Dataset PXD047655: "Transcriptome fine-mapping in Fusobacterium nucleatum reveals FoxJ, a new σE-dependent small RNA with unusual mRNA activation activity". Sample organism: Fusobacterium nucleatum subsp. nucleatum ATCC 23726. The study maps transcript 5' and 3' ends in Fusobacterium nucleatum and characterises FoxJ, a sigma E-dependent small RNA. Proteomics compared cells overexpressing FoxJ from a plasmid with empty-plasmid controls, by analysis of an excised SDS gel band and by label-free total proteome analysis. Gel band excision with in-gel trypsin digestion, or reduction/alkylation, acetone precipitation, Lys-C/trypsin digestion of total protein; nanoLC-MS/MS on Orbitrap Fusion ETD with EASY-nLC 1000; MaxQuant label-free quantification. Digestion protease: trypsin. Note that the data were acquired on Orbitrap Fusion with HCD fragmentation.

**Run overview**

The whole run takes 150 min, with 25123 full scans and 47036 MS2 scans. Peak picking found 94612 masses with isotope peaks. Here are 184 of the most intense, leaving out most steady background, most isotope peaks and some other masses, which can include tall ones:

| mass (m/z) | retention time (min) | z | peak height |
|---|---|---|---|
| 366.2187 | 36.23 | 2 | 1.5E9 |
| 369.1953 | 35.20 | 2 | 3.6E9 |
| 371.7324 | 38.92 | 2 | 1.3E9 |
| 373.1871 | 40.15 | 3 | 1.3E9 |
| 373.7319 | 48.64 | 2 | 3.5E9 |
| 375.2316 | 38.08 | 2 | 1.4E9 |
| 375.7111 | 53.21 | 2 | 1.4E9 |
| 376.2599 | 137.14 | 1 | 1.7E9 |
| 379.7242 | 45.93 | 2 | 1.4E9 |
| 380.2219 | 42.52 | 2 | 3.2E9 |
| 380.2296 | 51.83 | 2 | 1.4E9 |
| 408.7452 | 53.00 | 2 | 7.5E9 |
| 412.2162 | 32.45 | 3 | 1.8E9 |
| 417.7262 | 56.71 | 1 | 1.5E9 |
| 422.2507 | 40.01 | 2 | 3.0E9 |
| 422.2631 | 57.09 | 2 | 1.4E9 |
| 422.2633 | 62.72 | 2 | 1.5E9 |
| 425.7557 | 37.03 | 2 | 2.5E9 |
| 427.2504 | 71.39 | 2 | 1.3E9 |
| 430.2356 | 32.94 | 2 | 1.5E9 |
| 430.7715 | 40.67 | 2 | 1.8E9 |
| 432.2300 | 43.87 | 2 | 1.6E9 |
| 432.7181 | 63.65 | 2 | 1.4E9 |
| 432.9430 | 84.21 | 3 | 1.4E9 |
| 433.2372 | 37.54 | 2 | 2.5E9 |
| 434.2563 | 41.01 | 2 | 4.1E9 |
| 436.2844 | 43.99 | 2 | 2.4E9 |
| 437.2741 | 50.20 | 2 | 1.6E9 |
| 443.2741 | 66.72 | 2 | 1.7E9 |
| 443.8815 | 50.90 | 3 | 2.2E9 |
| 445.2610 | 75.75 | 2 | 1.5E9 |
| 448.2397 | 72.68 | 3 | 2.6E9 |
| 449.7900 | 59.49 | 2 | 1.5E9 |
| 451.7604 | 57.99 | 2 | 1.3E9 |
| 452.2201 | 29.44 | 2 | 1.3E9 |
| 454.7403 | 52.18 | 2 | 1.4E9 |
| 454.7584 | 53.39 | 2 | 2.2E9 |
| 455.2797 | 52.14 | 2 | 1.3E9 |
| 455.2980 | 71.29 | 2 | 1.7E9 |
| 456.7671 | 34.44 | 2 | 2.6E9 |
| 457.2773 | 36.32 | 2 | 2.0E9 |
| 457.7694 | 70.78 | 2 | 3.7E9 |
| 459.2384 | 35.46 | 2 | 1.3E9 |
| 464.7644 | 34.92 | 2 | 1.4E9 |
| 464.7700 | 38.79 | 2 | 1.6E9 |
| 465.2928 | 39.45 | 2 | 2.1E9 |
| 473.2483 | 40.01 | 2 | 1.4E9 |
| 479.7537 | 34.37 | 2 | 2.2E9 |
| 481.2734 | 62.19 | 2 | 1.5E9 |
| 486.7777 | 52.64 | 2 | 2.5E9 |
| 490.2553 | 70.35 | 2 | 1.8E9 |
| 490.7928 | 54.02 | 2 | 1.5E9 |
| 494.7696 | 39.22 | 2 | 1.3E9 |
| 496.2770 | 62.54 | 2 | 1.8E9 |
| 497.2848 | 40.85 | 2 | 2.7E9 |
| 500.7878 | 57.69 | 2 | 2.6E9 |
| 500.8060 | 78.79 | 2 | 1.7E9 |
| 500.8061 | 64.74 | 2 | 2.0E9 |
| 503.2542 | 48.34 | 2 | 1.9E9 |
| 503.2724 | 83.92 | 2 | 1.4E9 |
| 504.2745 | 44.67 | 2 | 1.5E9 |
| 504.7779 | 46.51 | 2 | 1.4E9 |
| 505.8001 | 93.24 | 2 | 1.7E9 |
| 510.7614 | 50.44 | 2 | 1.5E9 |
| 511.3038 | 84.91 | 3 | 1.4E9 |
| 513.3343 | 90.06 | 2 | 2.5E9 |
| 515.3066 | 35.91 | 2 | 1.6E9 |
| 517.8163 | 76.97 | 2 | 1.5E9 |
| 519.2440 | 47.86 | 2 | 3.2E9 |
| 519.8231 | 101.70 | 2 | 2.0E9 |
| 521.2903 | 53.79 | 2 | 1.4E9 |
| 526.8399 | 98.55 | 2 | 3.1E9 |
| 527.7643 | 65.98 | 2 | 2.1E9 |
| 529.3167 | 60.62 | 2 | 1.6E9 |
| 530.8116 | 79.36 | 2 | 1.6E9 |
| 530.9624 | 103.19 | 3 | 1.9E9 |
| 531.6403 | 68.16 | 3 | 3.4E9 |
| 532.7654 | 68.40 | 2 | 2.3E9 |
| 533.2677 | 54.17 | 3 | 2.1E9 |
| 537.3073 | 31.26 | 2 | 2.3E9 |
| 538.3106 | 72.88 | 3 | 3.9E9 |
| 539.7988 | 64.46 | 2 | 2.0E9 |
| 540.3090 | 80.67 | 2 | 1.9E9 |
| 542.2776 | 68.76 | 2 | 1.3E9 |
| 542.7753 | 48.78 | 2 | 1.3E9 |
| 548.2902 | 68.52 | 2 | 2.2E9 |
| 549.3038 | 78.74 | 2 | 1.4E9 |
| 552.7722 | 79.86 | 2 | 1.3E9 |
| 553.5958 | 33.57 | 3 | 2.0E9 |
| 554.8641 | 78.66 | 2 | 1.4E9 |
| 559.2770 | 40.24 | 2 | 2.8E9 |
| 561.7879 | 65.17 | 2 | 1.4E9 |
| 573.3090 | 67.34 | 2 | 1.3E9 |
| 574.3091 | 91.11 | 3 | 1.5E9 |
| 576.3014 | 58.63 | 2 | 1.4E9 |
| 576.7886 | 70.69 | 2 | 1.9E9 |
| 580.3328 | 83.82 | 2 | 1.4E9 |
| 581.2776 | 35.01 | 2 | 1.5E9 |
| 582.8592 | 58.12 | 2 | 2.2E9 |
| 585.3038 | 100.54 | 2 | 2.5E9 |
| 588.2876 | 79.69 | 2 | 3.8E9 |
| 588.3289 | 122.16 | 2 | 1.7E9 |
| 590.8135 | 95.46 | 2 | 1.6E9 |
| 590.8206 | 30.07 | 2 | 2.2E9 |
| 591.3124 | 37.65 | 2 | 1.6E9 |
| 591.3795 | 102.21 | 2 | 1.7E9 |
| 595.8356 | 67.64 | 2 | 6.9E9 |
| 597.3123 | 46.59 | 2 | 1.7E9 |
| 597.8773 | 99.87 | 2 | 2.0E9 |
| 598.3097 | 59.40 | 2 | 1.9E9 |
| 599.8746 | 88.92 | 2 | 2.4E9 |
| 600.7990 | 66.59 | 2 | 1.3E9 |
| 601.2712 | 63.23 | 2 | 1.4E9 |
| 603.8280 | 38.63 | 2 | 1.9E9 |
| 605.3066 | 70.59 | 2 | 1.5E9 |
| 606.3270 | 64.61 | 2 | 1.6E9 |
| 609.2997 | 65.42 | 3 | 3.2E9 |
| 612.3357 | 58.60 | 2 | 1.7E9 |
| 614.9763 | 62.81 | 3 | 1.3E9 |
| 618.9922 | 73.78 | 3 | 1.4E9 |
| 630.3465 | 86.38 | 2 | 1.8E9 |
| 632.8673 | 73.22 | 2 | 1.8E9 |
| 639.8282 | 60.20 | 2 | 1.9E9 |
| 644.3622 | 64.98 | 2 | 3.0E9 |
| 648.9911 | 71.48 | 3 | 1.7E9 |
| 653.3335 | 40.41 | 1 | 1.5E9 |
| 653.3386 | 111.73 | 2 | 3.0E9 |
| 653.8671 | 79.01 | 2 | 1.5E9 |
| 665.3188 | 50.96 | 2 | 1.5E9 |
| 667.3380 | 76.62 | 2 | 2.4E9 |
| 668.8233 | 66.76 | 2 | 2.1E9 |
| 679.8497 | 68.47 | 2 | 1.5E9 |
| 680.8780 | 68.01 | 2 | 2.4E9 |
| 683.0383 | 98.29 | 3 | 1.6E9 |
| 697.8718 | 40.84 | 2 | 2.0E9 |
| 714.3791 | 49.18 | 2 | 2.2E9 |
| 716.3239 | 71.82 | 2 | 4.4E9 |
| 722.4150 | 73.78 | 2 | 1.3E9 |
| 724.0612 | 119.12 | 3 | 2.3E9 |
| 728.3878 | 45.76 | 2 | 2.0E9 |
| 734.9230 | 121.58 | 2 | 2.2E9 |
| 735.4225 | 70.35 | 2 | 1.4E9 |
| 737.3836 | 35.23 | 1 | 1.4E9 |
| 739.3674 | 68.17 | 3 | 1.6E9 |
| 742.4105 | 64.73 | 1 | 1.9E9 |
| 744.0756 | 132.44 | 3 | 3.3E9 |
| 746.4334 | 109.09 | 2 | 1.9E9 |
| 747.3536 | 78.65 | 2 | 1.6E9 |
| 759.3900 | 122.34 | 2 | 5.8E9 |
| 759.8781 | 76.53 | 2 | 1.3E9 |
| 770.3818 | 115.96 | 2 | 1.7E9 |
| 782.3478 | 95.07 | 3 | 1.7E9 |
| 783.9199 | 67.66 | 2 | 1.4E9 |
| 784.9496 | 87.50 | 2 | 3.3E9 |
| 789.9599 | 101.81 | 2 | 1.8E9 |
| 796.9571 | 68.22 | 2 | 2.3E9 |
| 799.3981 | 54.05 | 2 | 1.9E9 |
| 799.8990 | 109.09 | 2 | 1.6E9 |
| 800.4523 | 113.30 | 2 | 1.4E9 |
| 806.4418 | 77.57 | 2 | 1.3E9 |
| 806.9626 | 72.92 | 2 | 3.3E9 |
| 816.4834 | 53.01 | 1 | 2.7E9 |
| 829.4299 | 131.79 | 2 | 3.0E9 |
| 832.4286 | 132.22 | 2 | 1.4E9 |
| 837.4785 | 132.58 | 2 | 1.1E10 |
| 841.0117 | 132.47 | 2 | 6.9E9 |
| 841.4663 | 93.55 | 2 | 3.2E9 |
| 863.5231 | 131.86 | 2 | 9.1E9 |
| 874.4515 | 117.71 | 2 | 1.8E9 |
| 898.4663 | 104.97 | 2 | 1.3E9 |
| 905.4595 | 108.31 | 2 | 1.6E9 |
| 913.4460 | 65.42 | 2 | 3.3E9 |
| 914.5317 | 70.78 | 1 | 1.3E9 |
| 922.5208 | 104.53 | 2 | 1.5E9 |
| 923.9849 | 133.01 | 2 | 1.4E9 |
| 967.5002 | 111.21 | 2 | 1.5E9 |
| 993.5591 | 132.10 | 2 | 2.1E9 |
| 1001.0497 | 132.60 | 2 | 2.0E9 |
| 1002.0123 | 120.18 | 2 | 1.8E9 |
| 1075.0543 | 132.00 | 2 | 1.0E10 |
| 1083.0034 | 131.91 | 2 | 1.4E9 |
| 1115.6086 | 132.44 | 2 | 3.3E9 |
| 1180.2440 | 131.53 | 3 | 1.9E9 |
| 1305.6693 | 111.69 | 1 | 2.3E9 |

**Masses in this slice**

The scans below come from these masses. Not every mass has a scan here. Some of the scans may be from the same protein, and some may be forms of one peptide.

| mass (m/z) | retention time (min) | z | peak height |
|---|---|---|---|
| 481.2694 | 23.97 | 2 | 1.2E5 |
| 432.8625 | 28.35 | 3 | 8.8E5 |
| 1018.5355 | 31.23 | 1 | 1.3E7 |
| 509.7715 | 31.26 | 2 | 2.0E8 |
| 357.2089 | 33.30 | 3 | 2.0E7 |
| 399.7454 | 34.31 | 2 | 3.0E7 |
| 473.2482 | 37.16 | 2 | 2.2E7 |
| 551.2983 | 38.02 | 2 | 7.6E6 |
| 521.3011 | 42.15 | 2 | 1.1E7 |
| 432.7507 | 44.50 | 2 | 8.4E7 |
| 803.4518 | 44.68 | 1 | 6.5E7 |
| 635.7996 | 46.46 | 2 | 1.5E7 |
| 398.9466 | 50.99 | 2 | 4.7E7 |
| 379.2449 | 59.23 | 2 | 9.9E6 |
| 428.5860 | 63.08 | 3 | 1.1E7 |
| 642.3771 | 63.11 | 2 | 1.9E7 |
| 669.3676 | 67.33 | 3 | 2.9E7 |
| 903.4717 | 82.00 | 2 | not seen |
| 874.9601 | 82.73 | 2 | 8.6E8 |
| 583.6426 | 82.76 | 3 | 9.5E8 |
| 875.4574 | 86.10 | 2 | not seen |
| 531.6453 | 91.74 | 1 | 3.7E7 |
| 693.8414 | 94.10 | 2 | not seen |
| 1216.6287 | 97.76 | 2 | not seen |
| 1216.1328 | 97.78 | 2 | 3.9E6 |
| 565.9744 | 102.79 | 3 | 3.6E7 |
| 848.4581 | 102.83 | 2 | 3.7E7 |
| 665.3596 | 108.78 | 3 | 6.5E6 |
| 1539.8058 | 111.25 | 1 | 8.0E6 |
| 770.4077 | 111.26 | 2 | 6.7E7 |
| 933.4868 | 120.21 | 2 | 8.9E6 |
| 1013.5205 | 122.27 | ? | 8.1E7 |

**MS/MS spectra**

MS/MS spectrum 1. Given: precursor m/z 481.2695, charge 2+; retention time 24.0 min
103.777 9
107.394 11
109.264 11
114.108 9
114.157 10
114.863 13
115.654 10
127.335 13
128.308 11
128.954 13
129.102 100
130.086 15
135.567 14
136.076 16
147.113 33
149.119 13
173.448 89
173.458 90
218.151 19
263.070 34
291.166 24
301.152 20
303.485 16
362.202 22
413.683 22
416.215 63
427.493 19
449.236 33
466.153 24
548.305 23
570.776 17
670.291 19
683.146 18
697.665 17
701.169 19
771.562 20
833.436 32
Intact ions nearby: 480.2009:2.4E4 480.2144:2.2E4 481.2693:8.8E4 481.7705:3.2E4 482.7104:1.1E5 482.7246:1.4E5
What it could be:
1) KGDIVSAGSK | 99%
Protein: Large ribosomal subunit protein uL2 (rplB, Q8RIF8)
Fragment matches: 129.102 y1-H2O; 130.086 y1-NH3; 147.113 y1; 291.166 y3; 301.152 b3; 362.202 y4; 449.236 y5; 548.305 y6; 833.436 y9

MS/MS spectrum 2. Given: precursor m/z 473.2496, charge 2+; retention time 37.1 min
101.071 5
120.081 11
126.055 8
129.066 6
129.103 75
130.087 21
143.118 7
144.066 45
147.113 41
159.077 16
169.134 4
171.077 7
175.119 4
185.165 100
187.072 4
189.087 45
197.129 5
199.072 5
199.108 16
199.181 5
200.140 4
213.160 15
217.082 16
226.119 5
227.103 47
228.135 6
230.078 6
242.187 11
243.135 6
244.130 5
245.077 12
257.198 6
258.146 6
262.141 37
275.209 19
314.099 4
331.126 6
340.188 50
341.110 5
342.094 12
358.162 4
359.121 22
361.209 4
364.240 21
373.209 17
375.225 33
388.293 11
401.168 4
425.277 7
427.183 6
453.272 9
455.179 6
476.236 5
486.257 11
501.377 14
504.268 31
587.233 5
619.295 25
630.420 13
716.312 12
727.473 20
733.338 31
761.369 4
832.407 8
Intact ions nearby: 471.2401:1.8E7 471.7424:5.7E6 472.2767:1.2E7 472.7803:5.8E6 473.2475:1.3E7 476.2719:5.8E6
What it could be:
1) LVNDELDK | 99%
Protein: Large ribosomal subunit protein uL2 (rplB, Q8RIF8)
Fragment matches: 129.103 y1-H2O; 130.087 y1-NH3; 147.113 y1; 185.165 a2; 213.160 b2; 244.130 y2-H2O; 262.141 y2; 341.110 NDE-H2O internal; 358.162 DEL internal; 359.121 NDE internal; 375.225 y3; 486.257 y4-H2O; 504.268 y4; 619.295 y5; 716.312 y6-NH3; 733.338 y6; 832.407 y7
Probably co-isolated: DTPEIIKK, 2+, precursor 472.28. Ions: 217.082 b2; 275.209 y2; 388.293 y3; 501.377 y4; 630.420 y5; 727.473 y6

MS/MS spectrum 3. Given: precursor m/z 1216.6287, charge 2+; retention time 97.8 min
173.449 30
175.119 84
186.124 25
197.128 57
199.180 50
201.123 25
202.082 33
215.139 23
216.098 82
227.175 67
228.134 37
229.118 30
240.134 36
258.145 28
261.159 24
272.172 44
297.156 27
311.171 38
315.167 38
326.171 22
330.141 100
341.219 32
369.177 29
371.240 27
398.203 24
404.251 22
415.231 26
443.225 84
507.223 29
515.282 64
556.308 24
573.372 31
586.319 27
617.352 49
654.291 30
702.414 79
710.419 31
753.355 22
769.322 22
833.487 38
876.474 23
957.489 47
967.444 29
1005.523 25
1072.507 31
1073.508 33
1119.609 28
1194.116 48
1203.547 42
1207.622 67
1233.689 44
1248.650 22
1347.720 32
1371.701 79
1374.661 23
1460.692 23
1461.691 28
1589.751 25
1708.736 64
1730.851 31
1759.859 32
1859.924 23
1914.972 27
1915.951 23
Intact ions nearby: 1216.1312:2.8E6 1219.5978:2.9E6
What it could be:
1) TNNIIVGQN(+0.98)EDLFRDELIATR | 50%
2) TNNIIVGQNEDLFRDELIATR picked at isotope +1 | 25%
3) TNNIIVGQ(+0.98)NEDLFRDELIATR | 10%
Protein: tRNA-specific 2-thiouridylase MnmA 1 (mnmA1, Q8R5X3)
Fragment matches under the best match: 175.119 y1; 216.098 b2; 330.141 b3; 341.219 NII internal; 415.231 a4; 443.225 b4; 556.308 b5; 573.372 y5; 617.352 y10++; 702.414 y6; 1207.622 parent-H2O++; 1233.689 y10; 1759.859 y15-H2O; 1859.924 y16-NH3

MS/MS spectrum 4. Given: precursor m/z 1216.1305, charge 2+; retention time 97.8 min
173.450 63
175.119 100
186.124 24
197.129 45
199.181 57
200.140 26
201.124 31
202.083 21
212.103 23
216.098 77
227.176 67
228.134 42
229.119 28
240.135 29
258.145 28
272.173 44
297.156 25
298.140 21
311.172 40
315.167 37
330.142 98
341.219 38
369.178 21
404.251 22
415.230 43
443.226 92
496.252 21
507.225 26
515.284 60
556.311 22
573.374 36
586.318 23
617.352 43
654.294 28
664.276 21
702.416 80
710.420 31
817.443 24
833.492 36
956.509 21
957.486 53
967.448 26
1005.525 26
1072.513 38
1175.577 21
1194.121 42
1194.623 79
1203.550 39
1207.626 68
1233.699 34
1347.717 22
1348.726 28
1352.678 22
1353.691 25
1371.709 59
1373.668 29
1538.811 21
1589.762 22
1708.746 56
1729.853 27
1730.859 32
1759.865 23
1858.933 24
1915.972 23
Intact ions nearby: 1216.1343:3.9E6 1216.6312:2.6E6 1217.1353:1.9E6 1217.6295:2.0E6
What it could be:
1) TNNIIVGQNEDLFRDELIATR | 99%
Protein: tRNA-specific 2-thiouridylase MnmA 1 (mnmA1, Q8R5X3)
Fragment matches: 175.119 y1; 216.098 b2; 330.142 b3; 341.219 NII internal; 415.230 a4; 443.226 b4; 556.311 b5; 573.374 y5; 617.352 y10++; 702.416 y6; 817.443 y7; 956.509 y8-NH3; 1207.626 parent-NH3++; 1233.699 y10; 1348.726 y11; 1729.853 b15; 1730.859 b15 isotope; 1759.865 y15-NH3; 1858.933 y16-NH3

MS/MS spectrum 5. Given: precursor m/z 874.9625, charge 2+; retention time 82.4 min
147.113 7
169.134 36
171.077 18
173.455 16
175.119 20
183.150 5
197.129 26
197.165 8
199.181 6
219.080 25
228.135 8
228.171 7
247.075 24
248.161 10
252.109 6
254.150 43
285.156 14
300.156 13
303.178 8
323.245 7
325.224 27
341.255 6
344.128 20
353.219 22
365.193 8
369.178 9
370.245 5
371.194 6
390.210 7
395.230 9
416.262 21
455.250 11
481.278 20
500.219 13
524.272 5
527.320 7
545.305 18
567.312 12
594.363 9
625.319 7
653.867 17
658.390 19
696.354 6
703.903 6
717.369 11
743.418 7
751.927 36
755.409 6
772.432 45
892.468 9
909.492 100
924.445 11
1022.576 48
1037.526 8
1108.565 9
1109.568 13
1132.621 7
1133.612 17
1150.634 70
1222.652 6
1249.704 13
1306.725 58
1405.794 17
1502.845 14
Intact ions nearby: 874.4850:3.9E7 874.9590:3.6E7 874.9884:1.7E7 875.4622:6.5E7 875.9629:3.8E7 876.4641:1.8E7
What it could be:
1) DMPVGVQIHNIELQR | 99%
Protein: Large ribosomal subunit protein uL2 (rplB, Q8RIF8)
Fragment matches: 169.134 PV-CO internal; 175.119 y1; 197.129 PV internal; 219.080 a2; 228.135 VQ internal; 247.075 b2; 252.109 HN internal; 254.150 PVG internal; 285.156 GVQ internal; 303.178 y2; 344.128 b3; 353.219 PVGV internal; 365.193 IHN internal; 371.194 ELQ internal; 416.262 y3; 455.250 y7++; 481.278 PVGVQ internal; 500.219 b5; 545.305 y4; 567.312 y9-NH3++; 594.363 PVGVQI internal; 653.867 y11++; 658.390 y5; 743.418 y13-NH3++; 751.927 y13++; 755.409 y6-NH3; 772.432 y6; 892.468 y7-NH3; 909.492 y7; 1022.576 y8; 1132.621 y9-H2O; 1133.612 y9-NH3; 1150.634 y9; 1249.704 y10; 1306.725 y11; 1405.794 y12; 1502.845 y13
Probably co-isolated: KVLADIALNNATEFTK, 2+, precursor 874.49. Ions: 147.113 y1; 228.171 b2; 248.161 y2; 341.255 b3; 395.230 y3; 524.272 y4; 527.320 b5; 625.319 y5; 696.354 y6; 924.445 y8; 1037.526 y9; 1108.565 y10

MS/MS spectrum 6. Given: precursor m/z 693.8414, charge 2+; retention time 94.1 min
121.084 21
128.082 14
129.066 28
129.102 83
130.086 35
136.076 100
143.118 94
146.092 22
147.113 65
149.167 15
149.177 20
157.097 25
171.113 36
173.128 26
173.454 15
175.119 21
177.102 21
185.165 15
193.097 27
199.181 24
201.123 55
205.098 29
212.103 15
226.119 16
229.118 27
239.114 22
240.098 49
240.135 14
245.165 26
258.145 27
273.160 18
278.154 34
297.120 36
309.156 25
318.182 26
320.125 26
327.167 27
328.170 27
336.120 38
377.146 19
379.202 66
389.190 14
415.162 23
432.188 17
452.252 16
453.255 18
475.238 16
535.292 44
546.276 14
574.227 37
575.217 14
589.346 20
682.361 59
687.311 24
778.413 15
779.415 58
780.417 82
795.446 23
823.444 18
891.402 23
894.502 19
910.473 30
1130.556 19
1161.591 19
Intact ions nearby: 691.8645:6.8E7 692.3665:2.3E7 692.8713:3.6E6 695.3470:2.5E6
What it could be:
1) QQGYDIFGVTMK | 99%
Protein: tRNA-specific 2-thiouridylase MnmA 1 (mnmA1, Q8R5X3)
Fragment matches: 129.102 y1-H2O; 130.086 y1-NH3; 136.076 imm. Y; 147.113 y1; 239.114 b2-H2O; 240.098 b2-NH3; 240.135 GVT-H2O internal; 258.145 GVT internal; 278.154 y2; 297.120 b3-NH3; 318.182 IFG internal; 336.120 GYD internal; 379.202 y3; 535.292 y5; 574.227 b5-H2O; 575.217 b5-NH3; 682.361 y6; 687.311 b6-H2O; 778.413 y7-NH3; 795.446 y7; 891.402 b8-H2O; 910.473 y8; 1130.556 y10

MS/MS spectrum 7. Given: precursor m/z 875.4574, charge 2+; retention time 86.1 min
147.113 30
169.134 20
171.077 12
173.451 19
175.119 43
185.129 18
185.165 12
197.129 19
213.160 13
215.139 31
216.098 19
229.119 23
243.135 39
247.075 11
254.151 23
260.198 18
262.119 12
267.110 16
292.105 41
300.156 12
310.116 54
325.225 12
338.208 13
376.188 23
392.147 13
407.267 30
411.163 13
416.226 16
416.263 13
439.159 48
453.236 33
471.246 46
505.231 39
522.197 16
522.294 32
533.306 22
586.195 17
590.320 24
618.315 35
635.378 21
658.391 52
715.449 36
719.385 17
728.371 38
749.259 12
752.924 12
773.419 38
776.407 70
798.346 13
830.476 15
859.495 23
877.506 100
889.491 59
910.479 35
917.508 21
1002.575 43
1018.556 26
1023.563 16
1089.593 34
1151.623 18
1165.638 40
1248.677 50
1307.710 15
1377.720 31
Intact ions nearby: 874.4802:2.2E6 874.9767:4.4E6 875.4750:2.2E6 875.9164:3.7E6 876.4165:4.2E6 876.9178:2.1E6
Relative to scan 5, the neutral mass is about 0.99 Da heavier. Recurring here: scan 5's b2, y1, y3 and y5. Moved by the same mass: scan 5's y6 to 773.419, y7 to 910.479, y8 to 1023.563, y9 to 1151.623, y11 to 1307.710.
What it could be:
1) DMPVGVQIHN(+0.98)IELQR | 90%
Protein: Large ribosomal subunit protein uL2 (rplB, Q8RIF8)
Fragment matches: 175.119 y1; 247.075 b2; 416.263 y3; 658.391 y5; 773.419 y6; 910.479 y7; 1023.563 y8; 1151.623 y9; 1307.710 y11

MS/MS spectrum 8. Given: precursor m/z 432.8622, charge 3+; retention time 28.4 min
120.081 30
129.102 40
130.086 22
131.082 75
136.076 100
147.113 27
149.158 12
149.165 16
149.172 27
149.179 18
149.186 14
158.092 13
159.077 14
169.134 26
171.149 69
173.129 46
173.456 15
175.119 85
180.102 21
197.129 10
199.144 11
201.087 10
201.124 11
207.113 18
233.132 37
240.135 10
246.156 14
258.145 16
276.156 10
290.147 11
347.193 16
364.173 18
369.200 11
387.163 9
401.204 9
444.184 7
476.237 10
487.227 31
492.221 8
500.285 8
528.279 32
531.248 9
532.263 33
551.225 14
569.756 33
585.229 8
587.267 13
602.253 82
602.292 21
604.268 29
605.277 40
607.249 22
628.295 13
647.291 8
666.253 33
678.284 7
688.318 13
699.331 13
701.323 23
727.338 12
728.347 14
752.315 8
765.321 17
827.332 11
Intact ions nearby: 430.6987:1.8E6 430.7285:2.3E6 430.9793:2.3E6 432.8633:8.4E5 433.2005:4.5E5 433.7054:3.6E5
What it could be:
1) SAYGRDN(+0.98)YGHR | 98%
Protein: Large ribosomal subunit protein uL2 (rplB, Q8RIF8)
Fragment matches: 131.082 a2; 136.076 imm. Y; 158.092 y1-NH3; 159.077 b2; 175.119 y1; 369.200 y3; 387.163 RDN(+0.98) internal; 444.184 GRDN(+0.98) internal; 492.221 YGRD internal; 532.263 y4; 569.756 y9++; 605.277 y10++; 647.291 y5; 765.321 b7

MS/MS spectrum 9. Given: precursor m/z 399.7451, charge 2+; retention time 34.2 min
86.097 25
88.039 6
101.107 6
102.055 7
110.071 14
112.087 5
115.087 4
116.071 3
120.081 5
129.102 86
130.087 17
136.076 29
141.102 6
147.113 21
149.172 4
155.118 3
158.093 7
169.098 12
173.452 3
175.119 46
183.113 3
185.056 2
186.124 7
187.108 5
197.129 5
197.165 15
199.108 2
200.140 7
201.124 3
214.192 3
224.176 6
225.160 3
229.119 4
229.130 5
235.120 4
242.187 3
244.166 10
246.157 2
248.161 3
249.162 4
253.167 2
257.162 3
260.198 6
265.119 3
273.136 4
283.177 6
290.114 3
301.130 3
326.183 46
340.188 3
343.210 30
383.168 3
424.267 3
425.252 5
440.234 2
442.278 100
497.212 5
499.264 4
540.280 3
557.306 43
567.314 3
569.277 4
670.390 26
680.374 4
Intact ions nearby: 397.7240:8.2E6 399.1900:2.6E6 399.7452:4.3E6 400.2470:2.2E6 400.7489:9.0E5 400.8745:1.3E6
What it could be:
1) KLDVPAR | 99%
Protein: Large ribosomal subunit protein uL2 (rplB, Q8RIF8)
Fragment matches: 86.097 imm. L/I; 88.039 imm. D; 101.107 a1; 112.087 imm. R-NH3; 141.102 PA-CO internal; 158.093 y1-NH3; 169.098 PA internal; 175.119 y1; 197.129 VP internal; 201.124 LD-CO internal; 214.192 a2; 224.176 b2-H2O; 225.160 b2-NH3; 229.119 LD internal; 229.130 y2-NH3; 242.187 b2; 246.157 y2; 326.183 y3-NH3; 340.188 b3-NH3; 343.210 y3; 424.267 y4-H2O; 425.252 y4-NH3; 442.278 y4; 540.280 y5-NH3; 557.306 y5; 670.390 y6

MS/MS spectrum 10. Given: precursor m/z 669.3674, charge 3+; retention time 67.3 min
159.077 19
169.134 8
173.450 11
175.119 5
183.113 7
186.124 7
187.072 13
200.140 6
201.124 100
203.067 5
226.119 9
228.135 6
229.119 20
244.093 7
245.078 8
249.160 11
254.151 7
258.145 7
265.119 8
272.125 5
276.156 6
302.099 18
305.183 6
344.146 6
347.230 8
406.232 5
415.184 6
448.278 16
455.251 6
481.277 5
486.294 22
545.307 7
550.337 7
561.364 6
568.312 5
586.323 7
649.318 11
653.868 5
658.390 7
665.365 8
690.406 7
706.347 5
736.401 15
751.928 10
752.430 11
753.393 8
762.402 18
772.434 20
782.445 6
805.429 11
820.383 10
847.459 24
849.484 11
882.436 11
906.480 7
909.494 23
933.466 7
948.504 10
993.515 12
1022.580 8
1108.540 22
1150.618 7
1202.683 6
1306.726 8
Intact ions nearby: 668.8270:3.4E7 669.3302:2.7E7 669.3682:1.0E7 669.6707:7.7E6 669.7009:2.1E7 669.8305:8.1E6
Against scan 5, the neutral mass is about 257.17 Da heavier. Recurring here: that scan's y5, y6, y7, y7++, y8, y11, y11++ and y13++.
What it could be:
1) LKDM(+15.99)PVGVQIHNIELQR | 99%
Protein: Large ribosomal subunit protein uL2 (rplB, Q8RIF8)
Fragment matches: 175.119 y1; 455.251 y7++; 545.307 y4; 653.868 y11++; 658.390 y5; 751.928 y13++; 752.430 y13++ isotope; 772.434 y6; 909.494 y7; 1022.580 y8; 1306.726 y11
Probably co-isolated: YKGEDLVLNKPTYPLEK, 3+, precursor 669.70. Ions: 276.156 y2; 486.294 y4; 706.347 b6; 847.459 y7; 1202.683 y10

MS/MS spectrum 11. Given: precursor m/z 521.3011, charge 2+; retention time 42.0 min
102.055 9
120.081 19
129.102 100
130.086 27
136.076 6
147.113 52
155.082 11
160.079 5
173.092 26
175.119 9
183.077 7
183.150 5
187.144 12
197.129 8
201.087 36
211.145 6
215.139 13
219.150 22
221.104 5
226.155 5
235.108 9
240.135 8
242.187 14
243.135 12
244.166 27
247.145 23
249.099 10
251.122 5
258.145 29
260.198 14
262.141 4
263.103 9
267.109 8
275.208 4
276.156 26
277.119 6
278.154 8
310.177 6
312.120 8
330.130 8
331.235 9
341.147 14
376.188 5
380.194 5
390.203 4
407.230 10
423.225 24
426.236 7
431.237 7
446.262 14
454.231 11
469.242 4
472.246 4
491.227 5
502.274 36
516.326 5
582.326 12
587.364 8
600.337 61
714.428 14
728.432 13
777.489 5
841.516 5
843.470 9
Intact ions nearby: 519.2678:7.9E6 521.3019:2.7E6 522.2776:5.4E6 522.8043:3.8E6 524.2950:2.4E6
What it could be:
1) AEIKPGN(+0.98)ALK | 95%
Protein: Large ribosomal subunit protein uL2 (rplB, Q8RIF8)
Fragment matches: 102.055 imm. E; 129.102 y1-H2O; 130.086 y1-NH3; 147.113 y1; 173.092 a2; 183.077 b2-H2O; 201.087 b2; 242.187 y2-H2O; 260.198 y2; 331.235 y3; 341.147 PGN(+0.98)A internal; 446.262 y4; 454.231 PGN(+0.98)AL internal; 600.337 y6; 728.432 y7; 841.516 y8

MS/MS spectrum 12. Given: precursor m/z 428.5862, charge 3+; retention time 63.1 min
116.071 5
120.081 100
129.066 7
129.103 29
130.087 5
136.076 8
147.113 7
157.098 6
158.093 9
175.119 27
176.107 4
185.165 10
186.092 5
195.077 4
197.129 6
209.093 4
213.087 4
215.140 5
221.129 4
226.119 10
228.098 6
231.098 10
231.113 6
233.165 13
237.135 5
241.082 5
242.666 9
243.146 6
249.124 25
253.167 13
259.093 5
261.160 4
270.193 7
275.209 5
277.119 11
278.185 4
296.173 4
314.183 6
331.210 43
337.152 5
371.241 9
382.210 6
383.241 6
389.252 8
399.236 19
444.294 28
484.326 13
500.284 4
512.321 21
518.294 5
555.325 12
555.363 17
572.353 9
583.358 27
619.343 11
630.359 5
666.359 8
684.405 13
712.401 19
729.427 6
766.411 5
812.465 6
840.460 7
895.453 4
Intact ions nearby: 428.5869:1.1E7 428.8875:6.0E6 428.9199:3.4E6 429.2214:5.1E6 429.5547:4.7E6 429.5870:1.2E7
What it could be:
1) LRELAEQLGVR | 99%
Protein: tRNA-specific 2-thiouridylase MnmA 1 (mnmA1, Q8R5X3)
Fragment matches: 158.093 y1-NH3; 175.119 y1; 253.167 b2-NH3; 270.193 b2; 314.183 y3-NH3; 331.210 y3; 371.241 a3; 382.210 b3-NH3; 399.236 b3; 444.294 y4; 484.326 a4; 512.321 b4; 555.325 b10++; 555.363 a5; 572.353 y5; 583.358 b5; 684.405 a6; 712.401 b6; 812.465 a7; 840.460 b7
Probably co-isolated: LFEEFTENKK, 3+, precursor 428.89. Ions: 147.113 y1; 261.160 b2; 275.209 y2; 389.252 y3; 518.294 y4; 619.343 y5; 766.411 y6; 895.453 y7

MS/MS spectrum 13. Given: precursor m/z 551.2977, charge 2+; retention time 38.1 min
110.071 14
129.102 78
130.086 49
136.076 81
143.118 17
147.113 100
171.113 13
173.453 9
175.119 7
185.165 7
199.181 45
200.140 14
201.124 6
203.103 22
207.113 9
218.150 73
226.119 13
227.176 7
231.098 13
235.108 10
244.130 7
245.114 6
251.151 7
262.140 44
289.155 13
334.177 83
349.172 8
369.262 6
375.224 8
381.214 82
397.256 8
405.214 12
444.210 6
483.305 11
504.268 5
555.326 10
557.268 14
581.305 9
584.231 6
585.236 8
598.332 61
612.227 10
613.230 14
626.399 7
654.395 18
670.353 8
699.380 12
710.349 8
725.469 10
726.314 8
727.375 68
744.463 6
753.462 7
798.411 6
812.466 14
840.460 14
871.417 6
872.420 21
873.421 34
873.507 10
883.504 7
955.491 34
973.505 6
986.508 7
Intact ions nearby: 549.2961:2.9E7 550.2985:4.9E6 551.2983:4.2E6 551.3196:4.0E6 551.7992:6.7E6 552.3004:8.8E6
Against scan 2, the neutral mass is about 156.10 Da heavier. Shared peaks include that scan's y1, y2, y3 and y4. Shifted by that mass: that scan's b2 to 369.262 (b3 here).
What it could be:
1) RLVNDELDK | 99%
Protein: Large ribosomal subunit protein uL2 (rplB, Q8RIF8)
Fragment matches: 129.102 y1-H2O; 130.086 y1-NH3; 147.113 y1; 244.130 y2-H2O; 245.114 y2-NH3; 262.140 y2; 369.262 b3; 375.224 y3; 483.305 b4; 504.268 y4; 581.305 b5-NH3; 598.332 b5; 699.380 a6; 710.349 b6-NH3; 727.375 b6; 812.466 a7; 840.460 b7; 955.491 b8

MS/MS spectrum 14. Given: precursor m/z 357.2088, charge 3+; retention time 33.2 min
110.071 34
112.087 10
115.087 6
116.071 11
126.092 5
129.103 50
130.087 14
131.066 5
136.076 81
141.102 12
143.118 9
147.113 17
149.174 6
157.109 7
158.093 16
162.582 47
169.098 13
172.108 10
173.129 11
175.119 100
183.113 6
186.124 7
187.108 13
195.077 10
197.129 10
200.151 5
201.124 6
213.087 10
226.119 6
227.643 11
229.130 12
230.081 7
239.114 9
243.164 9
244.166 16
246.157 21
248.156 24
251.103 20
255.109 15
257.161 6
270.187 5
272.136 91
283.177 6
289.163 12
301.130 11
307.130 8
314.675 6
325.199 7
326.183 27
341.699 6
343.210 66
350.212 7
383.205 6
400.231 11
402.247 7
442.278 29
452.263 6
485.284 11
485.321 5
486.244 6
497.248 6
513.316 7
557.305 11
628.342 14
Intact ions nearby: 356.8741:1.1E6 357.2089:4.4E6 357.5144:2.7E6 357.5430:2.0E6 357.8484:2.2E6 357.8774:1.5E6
Relative to scan 9, the neutral mass is about 271.13 Da heavier. Recurring here: that scan's y1, y2, y3, y4 and y5. Moved by the same mass: scan 9's b2 to 513.316 (b4 here).
What it could be:
1) RN(+0.98)KLDVPAR | 90%
Protein: Large ribosomal subunit protein uL2 (rplB, Q8RIF8)
Fragment matches: 112.087 imm. R-NH3; 141.102 PA-CO internal; 157.109 y1-H2O; 158.093 y1-NH3; 169.098 PA internal; 172.108 y3++; 175.119 y1; 197.129 VP internal; 229.130 y2-NH3; 246.157 y2; 248.156 b4-H2O++; 255.109 b2-NH3; 257.161 b4++; 272.136 b2; 314.675 b5++; 325.199 y3-H2O; 326.183 y3-NH3; 343.210 y3; 383.205 b3-NH3; 400.231 b3; 442.278 y4; 485.321 a4; 513.316 b4; 557.305 y5; 628.342 b5

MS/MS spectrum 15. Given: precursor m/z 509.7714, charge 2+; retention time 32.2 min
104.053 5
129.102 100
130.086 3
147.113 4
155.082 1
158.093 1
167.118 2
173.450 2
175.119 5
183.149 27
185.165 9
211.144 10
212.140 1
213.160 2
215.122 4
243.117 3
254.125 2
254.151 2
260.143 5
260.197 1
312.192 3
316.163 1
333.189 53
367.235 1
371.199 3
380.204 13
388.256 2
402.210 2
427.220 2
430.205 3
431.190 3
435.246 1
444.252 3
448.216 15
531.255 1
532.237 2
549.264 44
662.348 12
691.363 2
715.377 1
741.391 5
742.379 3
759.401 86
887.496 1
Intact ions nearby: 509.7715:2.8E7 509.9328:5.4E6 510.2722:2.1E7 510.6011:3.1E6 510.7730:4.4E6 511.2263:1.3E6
What it could be:
1) MKPITN(+0.98)GTR | 99%
Protein: Large ribosomal subunit protein uL2 (rplB, Q8RIF8)
Fragment matches: 104.053 imm. M; 158.093 y1-NH3; 175.119 y1; 183.149 PI-CO internal; 211.144 PI internal; 243.117 b2-NH3; 260.143 b2; 312.192 PIT internal; 316.163 y3-NH3; 333.189 y3; 371.199 y7-H2O++; 380.204 y7++; 427.220 PITN(+0.98) internal; 430.205 y4-H2O; 431.190 y4-NH3; 435.246 y8-H2O++; 444.252 y8++; 448.216 y4; 531.255 y5-H2O; 532.237 y5-NH3; 549.264 y5; 662.348 y6; 741.391 y7-H2O; 742.379 y7-NH3; 759.401 y7; 887.496 y8

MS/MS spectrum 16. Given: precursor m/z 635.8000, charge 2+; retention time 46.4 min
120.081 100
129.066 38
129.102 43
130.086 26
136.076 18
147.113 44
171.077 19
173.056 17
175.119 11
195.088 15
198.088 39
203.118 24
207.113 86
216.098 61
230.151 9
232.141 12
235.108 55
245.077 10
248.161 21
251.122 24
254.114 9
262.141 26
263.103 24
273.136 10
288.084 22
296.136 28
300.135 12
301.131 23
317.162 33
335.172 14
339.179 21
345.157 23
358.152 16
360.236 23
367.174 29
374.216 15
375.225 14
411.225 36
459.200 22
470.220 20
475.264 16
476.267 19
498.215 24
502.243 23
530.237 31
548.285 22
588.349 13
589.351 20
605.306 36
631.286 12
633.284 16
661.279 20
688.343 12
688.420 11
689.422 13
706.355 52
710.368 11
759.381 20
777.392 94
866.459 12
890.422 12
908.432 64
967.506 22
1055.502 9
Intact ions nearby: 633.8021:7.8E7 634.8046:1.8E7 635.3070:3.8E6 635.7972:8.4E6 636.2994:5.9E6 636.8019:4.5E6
What it could be:
1) GASFMATGHYTK | 99%
Protein: a variant or close relative of tRNA-specific 2-thiouridylase MnmA 1 (mnmA1, Q8R5X3)
Fragment matches: 120.081 imm. F; 129.066 b2; 129.102 y1-H2O; 130.086 y1-NH3; 136.076 imm. Y; 147.113 y1; 195.088 GH internal; 198.088 b3-H2O; 207.113 SF-CO internal; 216.098 b3; 230.151 y2-H2O; 235.108 SF internal; 248.161 y2; 273.136 HY-CO internal; 296.136 TGH internal; 301.131 HY internal; 345.157 b4-H2O; 358.152 GHY internal; 367.174 ATGH internal; 411.225 y3; 459.200 TGHY internal; 548.285 y4; 605.306 y5; 688.343 y6-H2O; 706.355 y6; 759.381 y7-H2O; 777.392 y7; 890.422 y8-H2O; 908.432 y8; 1055.502 y9

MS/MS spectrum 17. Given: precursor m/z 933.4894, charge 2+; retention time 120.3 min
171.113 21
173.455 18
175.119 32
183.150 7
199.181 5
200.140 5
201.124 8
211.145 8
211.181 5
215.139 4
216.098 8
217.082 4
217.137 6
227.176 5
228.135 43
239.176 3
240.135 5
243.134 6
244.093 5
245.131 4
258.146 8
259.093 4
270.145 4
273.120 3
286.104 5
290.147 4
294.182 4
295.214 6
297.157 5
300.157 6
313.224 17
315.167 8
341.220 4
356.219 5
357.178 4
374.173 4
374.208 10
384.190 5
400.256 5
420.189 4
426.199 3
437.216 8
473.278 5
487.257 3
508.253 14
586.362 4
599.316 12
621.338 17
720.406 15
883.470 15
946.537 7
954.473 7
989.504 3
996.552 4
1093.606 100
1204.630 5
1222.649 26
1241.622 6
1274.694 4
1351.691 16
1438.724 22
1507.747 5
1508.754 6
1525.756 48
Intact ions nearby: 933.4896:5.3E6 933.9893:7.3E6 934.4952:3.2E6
What it could be:
1) GLGISSEEPLYVLAFDR | 99%
Protein: tRNA-specific 2-thiouridylase MnmA 1 (mnmA1, Q8R5X3)
Fragment matches: 171.113 b2; 175.119 y1; 183.150 PL-CO internal; 200.140 a3; 201.124 IS internal; 211.145 PL internal; 217.082 SE internal; 228.135 b3; 240.135 GIS-H2O internal; 258.146 GIS internal; 259.093 EE internal; 273.120 y2-NH3; 290.147 y2; 313.224 a4; 341.220 b4; 374.208 PLY internal; 420.189 y3-NH3; 437.216 y3; 473.278 PLYV internal; 508.253 y4; 586.362 PLYVL internal; 621.338 y5; 720.406 y6; 883.470 y7; 996.552 y8; 1093.606 y9; 1204.630 y10-H2O; 1222.649 y10; 1351.691 y11; 1438.724 y12; 1507.747 y13-H2O; 1508.754 y13-H2O isotope; 1525.756 y13

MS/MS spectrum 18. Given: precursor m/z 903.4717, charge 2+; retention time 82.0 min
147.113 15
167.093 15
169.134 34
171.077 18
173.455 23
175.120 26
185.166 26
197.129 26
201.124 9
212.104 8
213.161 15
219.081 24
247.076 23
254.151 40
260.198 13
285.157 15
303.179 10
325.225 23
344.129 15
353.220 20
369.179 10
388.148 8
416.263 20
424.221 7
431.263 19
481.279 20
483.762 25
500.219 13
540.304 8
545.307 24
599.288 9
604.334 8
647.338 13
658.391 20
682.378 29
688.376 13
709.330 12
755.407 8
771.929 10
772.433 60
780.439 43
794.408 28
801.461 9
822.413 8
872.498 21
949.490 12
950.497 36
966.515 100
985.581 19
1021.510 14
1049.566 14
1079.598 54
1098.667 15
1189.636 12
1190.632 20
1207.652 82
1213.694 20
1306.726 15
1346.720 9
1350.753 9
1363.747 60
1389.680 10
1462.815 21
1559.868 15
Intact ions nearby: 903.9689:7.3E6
Relative to scan 5, this peptide measures about 57.02 Da heavier. The peaks in common include that scan's b3, b5, y1, y2, y3, y4, y5 and y6. Moved by the same mass, divided by the ion's charge: scan 5's y7 to 966.515, y7++ to 483.762, y8 to 1079.598, y9 to 1207.652, y10 to 1306.726.
What it could be:
1) DMPVGVQIH(+57.02)NIELQR | 90%
Protein: Large ribosomal subunit protein uL2 (rplB, Q8RIF8)
Fragment matches: 169.134 PV-CO internal; 175.120 y1; 197.129 PV internal; 219.081 a2; 247.076 b2; 254.151 PVG internal; 285.157 GVQ internal; 303.179 y2; 344.129 b3; 353.220 PVGV internal; 416.263 y3; 481.279 PVGVQ internal; 483.762 y7++; 500.219 b5; 540.304 y8++; 545.307 y4; 599.288 b6; 604.334 y9++; 658.391 y5; 682.378 y11++; 709.330 b7-H2O; 755.407 y6-NH3; 771.929 y13-NH3++; 772.433 y6; 780.439 y13++; 949.490 y7-NH3; 966.515 y7; 1079.598 y8; 1190.632 y9-NH3; 1207.652 y9; 1306.726 y10; 1346.720 y11-NH3; 1363.747 y11; 1462.815 y12; 1559.868 y13

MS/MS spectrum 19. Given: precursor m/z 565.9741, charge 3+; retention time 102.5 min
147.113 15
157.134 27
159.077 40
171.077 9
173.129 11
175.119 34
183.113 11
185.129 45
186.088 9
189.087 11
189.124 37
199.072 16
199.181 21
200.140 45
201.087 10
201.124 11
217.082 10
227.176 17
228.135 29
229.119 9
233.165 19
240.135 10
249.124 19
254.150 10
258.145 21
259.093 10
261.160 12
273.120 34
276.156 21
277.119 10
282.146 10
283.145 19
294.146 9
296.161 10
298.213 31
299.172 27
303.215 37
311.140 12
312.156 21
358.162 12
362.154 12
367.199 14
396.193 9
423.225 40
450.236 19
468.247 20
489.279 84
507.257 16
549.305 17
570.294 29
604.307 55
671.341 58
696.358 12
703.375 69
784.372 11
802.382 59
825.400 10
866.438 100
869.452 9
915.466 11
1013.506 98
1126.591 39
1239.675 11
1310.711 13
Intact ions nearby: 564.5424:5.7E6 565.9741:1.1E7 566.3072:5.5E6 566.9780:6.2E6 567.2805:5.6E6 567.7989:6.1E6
What it could be:
1) SANIALLFYVDGEKR | 99%
Protein: Large ribosomal subunit protein uL2 (rplB, Q8RIF8)
Fragment matches: 157.134 IA-CO internal; 159.077 b2; 175.119 y1; 185.129 IA internal; 186.088 AN internal; 199.181 LL-CO internal; 200.140 NI-CO internal; 227.176 LL internal; 228.135 NI internal; 233.165 LF-CO internal; 240.135 EK-H2O internal; 258.145 EK internal; 261.160 LF internal; 273.120 b3; 283.145 FY-CO internal; 294.146 y5-NH3++; 298.213 IAL internal; 299.172 ANI internal; 303.215 y2; 311.140 FY internal; 489.279 y4; 507.257 y8++; 604.307 y5; 703.375 y6; 866.438 y7; 1013.506 y8; 1126.591 y9; 1239.675 y10; 1310.711 y11

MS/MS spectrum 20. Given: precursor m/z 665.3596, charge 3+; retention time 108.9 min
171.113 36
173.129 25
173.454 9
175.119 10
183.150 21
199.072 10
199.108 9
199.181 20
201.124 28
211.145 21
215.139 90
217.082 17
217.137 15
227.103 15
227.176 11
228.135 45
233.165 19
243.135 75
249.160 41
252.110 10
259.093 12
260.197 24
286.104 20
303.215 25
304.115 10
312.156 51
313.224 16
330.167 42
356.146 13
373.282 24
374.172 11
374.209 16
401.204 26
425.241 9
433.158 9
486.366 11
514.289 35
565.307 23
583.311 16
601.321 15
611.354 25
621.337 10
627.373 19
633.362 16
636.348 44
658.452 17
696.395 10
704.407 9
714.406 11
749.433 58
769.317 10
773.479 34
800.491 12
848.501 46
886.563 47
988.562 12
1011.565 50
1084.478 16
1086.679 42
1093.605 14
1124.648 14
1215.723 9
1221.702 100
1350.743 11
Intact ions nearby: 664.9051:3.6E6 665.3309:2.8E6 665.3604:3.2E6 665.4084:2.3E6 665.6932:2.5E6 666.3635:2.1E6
Compared with scan 17, the neutral mass is about 128.09 Da heavier. The peaks in common include that scan's b2 and b3. Moved by the same mass: scan 17's y1 to 303.215 (y2 here), y3 to 565.307 (y4 here), y4 to 636.348 (y5 here), y5 to 749.433 (y6 here), y6 to 848.501 (y7 here).
What it could be:
1) GLGISSEEPLYVLAFDRK | 99%
Protein: tRNA-specific 2-thiouridylase MnmA 1 (mnmA1, Q8R5X3)
Fragment matches: 171.113 b2; 228.135 b3; 286.104 SSE-H2O internal; 303.215 y2; 304.115 SSE internal; 356.146 EEP internal; 374.209 PLY internal; 433.158 SSEE internal; 565.307 y4; 611.354 y10++; 636.348 y5; 749.433 y6; 848.501 y7; 1011.565 y8; 1124.648 y9; 1221.702 y10; 1350.743 y11

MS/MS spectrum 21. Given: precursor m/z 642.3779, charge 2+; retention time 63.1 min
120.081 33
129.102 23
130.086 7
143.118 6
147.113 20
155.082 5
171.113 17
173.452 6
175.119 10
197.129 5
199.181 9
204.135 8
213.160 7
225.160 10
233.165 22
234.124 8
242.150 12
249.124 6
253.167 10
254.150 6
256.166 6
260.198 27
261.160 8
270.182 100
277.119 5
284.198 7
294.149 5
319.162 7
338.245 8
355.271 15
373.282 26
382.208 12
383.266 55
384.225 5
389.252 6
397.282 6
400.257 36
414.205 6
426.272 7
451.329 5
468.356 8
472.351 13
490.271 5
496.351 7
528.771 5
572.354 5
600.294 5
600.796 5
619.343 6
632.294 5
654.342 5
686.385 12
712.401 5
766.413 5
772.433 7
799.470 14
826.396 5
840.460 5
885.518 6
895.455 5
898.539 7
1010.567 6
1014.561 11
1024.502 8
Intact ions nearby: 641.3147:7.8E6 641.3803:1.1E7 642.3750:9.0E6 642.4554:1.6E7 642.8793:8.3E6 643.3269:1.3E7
Same neutral mass as scan 12, in a different charge state and at about the same time. The peaks in common include scan 12's b6, b7, y1 and y5.
What it could be:
1) LRELAEQLGVR | 90%
Protein: tRNA-specific 2-thiouridylase MnmA 1 (mnmA1, Q8R5X3)
Fragment matches: 175.119 y1; 253.167 b2-NH3; 382.208 b3-NH3; 572.354 y5; 712.401 b6; 772.433 y7; 840.460 b7; 885.518 y8; 1010.567 b9; 1014.561 y9
Probably co-isolated: LFEEFTENKK, 2+, precursor 642.83. Ions: 147.113 y1; 261.160 b2; 389.252 y3; 619.343 y5; 766.413 y6; 895.455 y7; 1024.502 y8

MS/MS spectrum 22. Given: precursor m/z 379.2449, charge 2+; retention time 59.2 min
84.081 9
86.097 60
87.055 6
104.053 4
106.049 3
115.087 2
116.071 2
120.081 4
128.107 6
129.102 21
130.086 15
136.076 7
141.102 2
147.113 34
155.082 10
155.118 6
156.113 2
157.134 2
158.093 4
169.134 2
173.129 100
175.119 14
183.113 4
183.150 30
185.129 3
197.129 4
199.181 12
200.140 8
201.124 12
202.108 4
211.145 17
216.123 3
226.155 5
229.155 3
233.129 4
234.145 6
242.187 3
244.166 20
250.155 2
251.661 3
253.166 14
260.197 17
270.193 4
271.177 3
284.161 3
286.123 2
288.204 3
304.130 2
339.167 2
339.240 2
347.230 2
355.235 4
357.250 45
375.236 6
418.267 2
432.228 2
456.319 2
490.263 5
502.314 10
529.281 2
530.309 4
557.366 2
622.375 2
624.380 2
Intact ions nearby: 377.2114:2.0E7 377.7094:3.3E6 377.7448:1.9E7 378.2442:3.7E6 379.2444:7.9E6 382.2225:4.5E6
What it could be:
1) SLTVPLK | 99%
Protein: Large ribosomal subunit protein uL2 (rplB, Q8RIF8)
Fragment matches: 84.081 imm. K-NH3; 86.097 imm. L/I; 129.102 y1-H2O; 130.086 y1-NH3; 147.113 y1; 169.134 VP-CO internal; 173.129 a2; 183.113 b2-H2O; 183.150 PL-CO internal; 197.129 VP internal; 201.124 b2; 211.145 PL internal; 242.187 y2-H2O; 260.197 y2; 284.161 b3-H2O; 339.240 y3-H2O; 357.250 y3; 456.319 y4; 557.366 y5

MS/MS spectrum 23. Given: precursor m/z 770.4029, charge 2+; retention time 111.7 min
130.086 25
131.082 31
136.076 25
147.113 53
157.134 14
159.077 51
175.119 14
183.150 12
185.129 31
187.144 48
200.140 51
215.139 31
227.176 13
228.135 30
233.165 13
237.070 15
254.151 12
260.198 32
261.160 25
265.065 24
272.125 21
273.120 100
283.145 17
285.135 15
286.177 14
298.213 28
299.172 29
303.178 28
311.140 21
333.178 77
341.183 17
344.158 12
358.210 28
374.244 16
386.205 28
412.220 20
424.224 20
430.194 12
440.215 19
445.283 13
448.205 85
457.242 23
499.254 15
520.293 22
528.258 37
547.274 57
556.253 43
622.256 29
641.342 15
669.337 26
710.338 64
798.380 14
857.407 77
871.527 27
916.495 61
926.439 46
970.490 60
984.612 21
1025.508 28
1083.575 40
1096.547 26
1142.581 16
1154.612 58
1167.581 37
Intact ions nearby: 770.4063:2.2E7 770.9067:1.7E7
Compared with scan 19, this peptide measures about 156.11 Da lighter. Recurring here: scan 19's b2 and b3. Shifted by that mass: scan 19's y4 to 333.178 (y3 here), y5 to 448.205 (y4 here), y6 to 547.274 (y5 here), y7 to 710.338 (y6 here), y8 to 857.407 (y7 here).
What it could be:
1) SANIALLFYVDGEK | 90%
Protein: Large ribosomal subunit protein uL2 (rplB, Q8RIF8)
Fragment matches: 130.086 y1-NH3; 131.082 a2; 136.076 imm. Y; 147.113 y1; 157.134 IA-CO internal; 159.077 b2; 185.129 IA internal; 200.140 NI-CO internal; 227.176 LL internal; 228.135 NI internal; 233.165 LF-CO internal; 261.160 LF internal; 273.120 b3; 283.145 FY-CO internal; 298.213 IAL internal; 299.172 ANI internal; 311.140 FY internal; 333.178 y3; 358.210 a4; 374.244 LLF internal; 386.205 b4; 424.224 LFY internal; 430.194 y4-H2O; 440.215 b5-NH3; 445.283 ALLF internal; 448.205 y4; 457.242 b5; 547.274 y5; 710.338 y6; 857.407 y7; 970.490 y8; 1083.575 y9; 1154.612 y10
Probably co-isolated: VGDFHIEGAVAALLK, 2+, precursor 770.43. Ions: 260.198 y2; 272.125 b3; 556.253 b5; 669.337 b6; 798.380 b7; 871.527 y9; 926.439 b9; 984.612 y10; 1025.508 b10; 1096.547 b11; 1167.581 b12

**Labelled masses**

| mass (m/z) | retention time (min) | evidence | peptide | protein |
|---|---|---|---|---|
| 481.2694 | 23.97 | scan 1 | KGDIVSAGSK | rplB |
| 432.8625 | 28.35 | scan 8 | SAYGRDN(+0.98)YGHR | rplB |
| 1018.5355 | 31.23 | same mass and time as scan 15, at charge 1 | MKPITN(+0.98)GTR | rplB |
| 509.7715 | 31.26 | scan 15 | MKPITN(+0.98)GTR | rplB |
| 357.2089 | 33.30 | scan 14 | RN(+0.98)KLDVPAR | rplB |
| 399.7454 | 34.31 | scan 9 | KLDVPAR | rplB |
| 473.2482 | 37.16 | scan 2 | LVNDELDK | rplB |
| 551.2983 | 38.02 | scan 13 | RLVNDELDK | rplB |
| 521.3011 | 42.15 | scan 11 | AEIKPGN(+0.98)ALK | rplB |
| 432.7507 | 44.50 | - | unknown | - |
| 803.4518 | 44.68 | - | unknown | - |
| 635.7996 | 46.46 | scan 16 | GASFMATGHYTK | a variant or close relative of mnmA1 |
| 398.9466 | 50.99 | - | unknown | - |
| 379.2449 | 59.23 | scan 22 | SLTVPLK | rplB |
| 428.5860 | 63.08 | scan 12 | LRELAEQLGVR | mnmA1 |
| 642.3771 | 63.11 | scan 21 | LRELAEQLGVR | mnmA1 |
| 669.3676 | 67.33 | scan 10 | LKDM(+15.99)PVGVQIHNIELQR | rplB |
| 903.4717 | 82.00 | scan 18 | DMPVGVQIH(+57.02)NIELQR | rplB |
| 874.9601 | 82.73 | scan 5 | DMPVGVQIHNIELQR | rplB |
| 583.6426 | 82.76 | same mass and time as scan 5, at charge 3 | DMPVGVQIHNIELQR | rplB |
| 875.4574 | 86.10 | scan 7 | DMPVGVQIHN(+0.98)IELQR | rplB |
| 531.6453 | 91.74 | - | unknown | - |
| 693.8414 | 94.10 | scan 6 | QQGYDIFGVTMK | mnmA1 |
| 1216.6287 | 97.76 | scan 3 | TNNIIVGQN(+0.98)EDLFRDELIATR (modification uncertain) | mnmA1 |
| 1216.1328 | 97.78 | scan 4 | TNNIIVGQNEDLFRDELIATR | mnmA1 |
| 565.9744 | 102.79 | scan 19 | SANIALLFYVDGEKR | rplB |
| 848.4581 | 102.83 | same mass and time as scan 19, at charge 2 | SANIALLFYVDGEKR | rplB |
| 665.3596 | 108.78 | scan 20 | GLGISSEEPLYVLAFDRK | mnmA1 |
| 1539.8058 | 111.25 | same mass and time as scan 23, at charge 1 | SANIALLFYVDGEK | rplB |
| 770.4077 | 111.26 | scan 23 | SANIALLFYVDGEK | rplB |
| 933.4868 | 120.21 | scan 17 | GLGISSEEPLYVLAFDR | mnmA1 |
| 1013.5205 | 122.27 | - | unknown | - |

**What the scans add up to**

- Scans 1, 2, 5, 7, 8, 9, 10, 11, 13, 14, 15, 18, 19, 22 and 23: 13 peptides of Large ribosomal subunit protein uL2 (rplB, Q8RIF8). These scans cover residues 6-14, 18-26, 32-49, 69-77, 88-102 and 112-148 of its 276 residues.
- Scans 3, 4, 6, 12, 16, 17, 20 and 21: 6 peptides of tRNA-specific 2-thiouridylase MnmA 1 (mnmA1, Q8R5X3) or of its close relatives.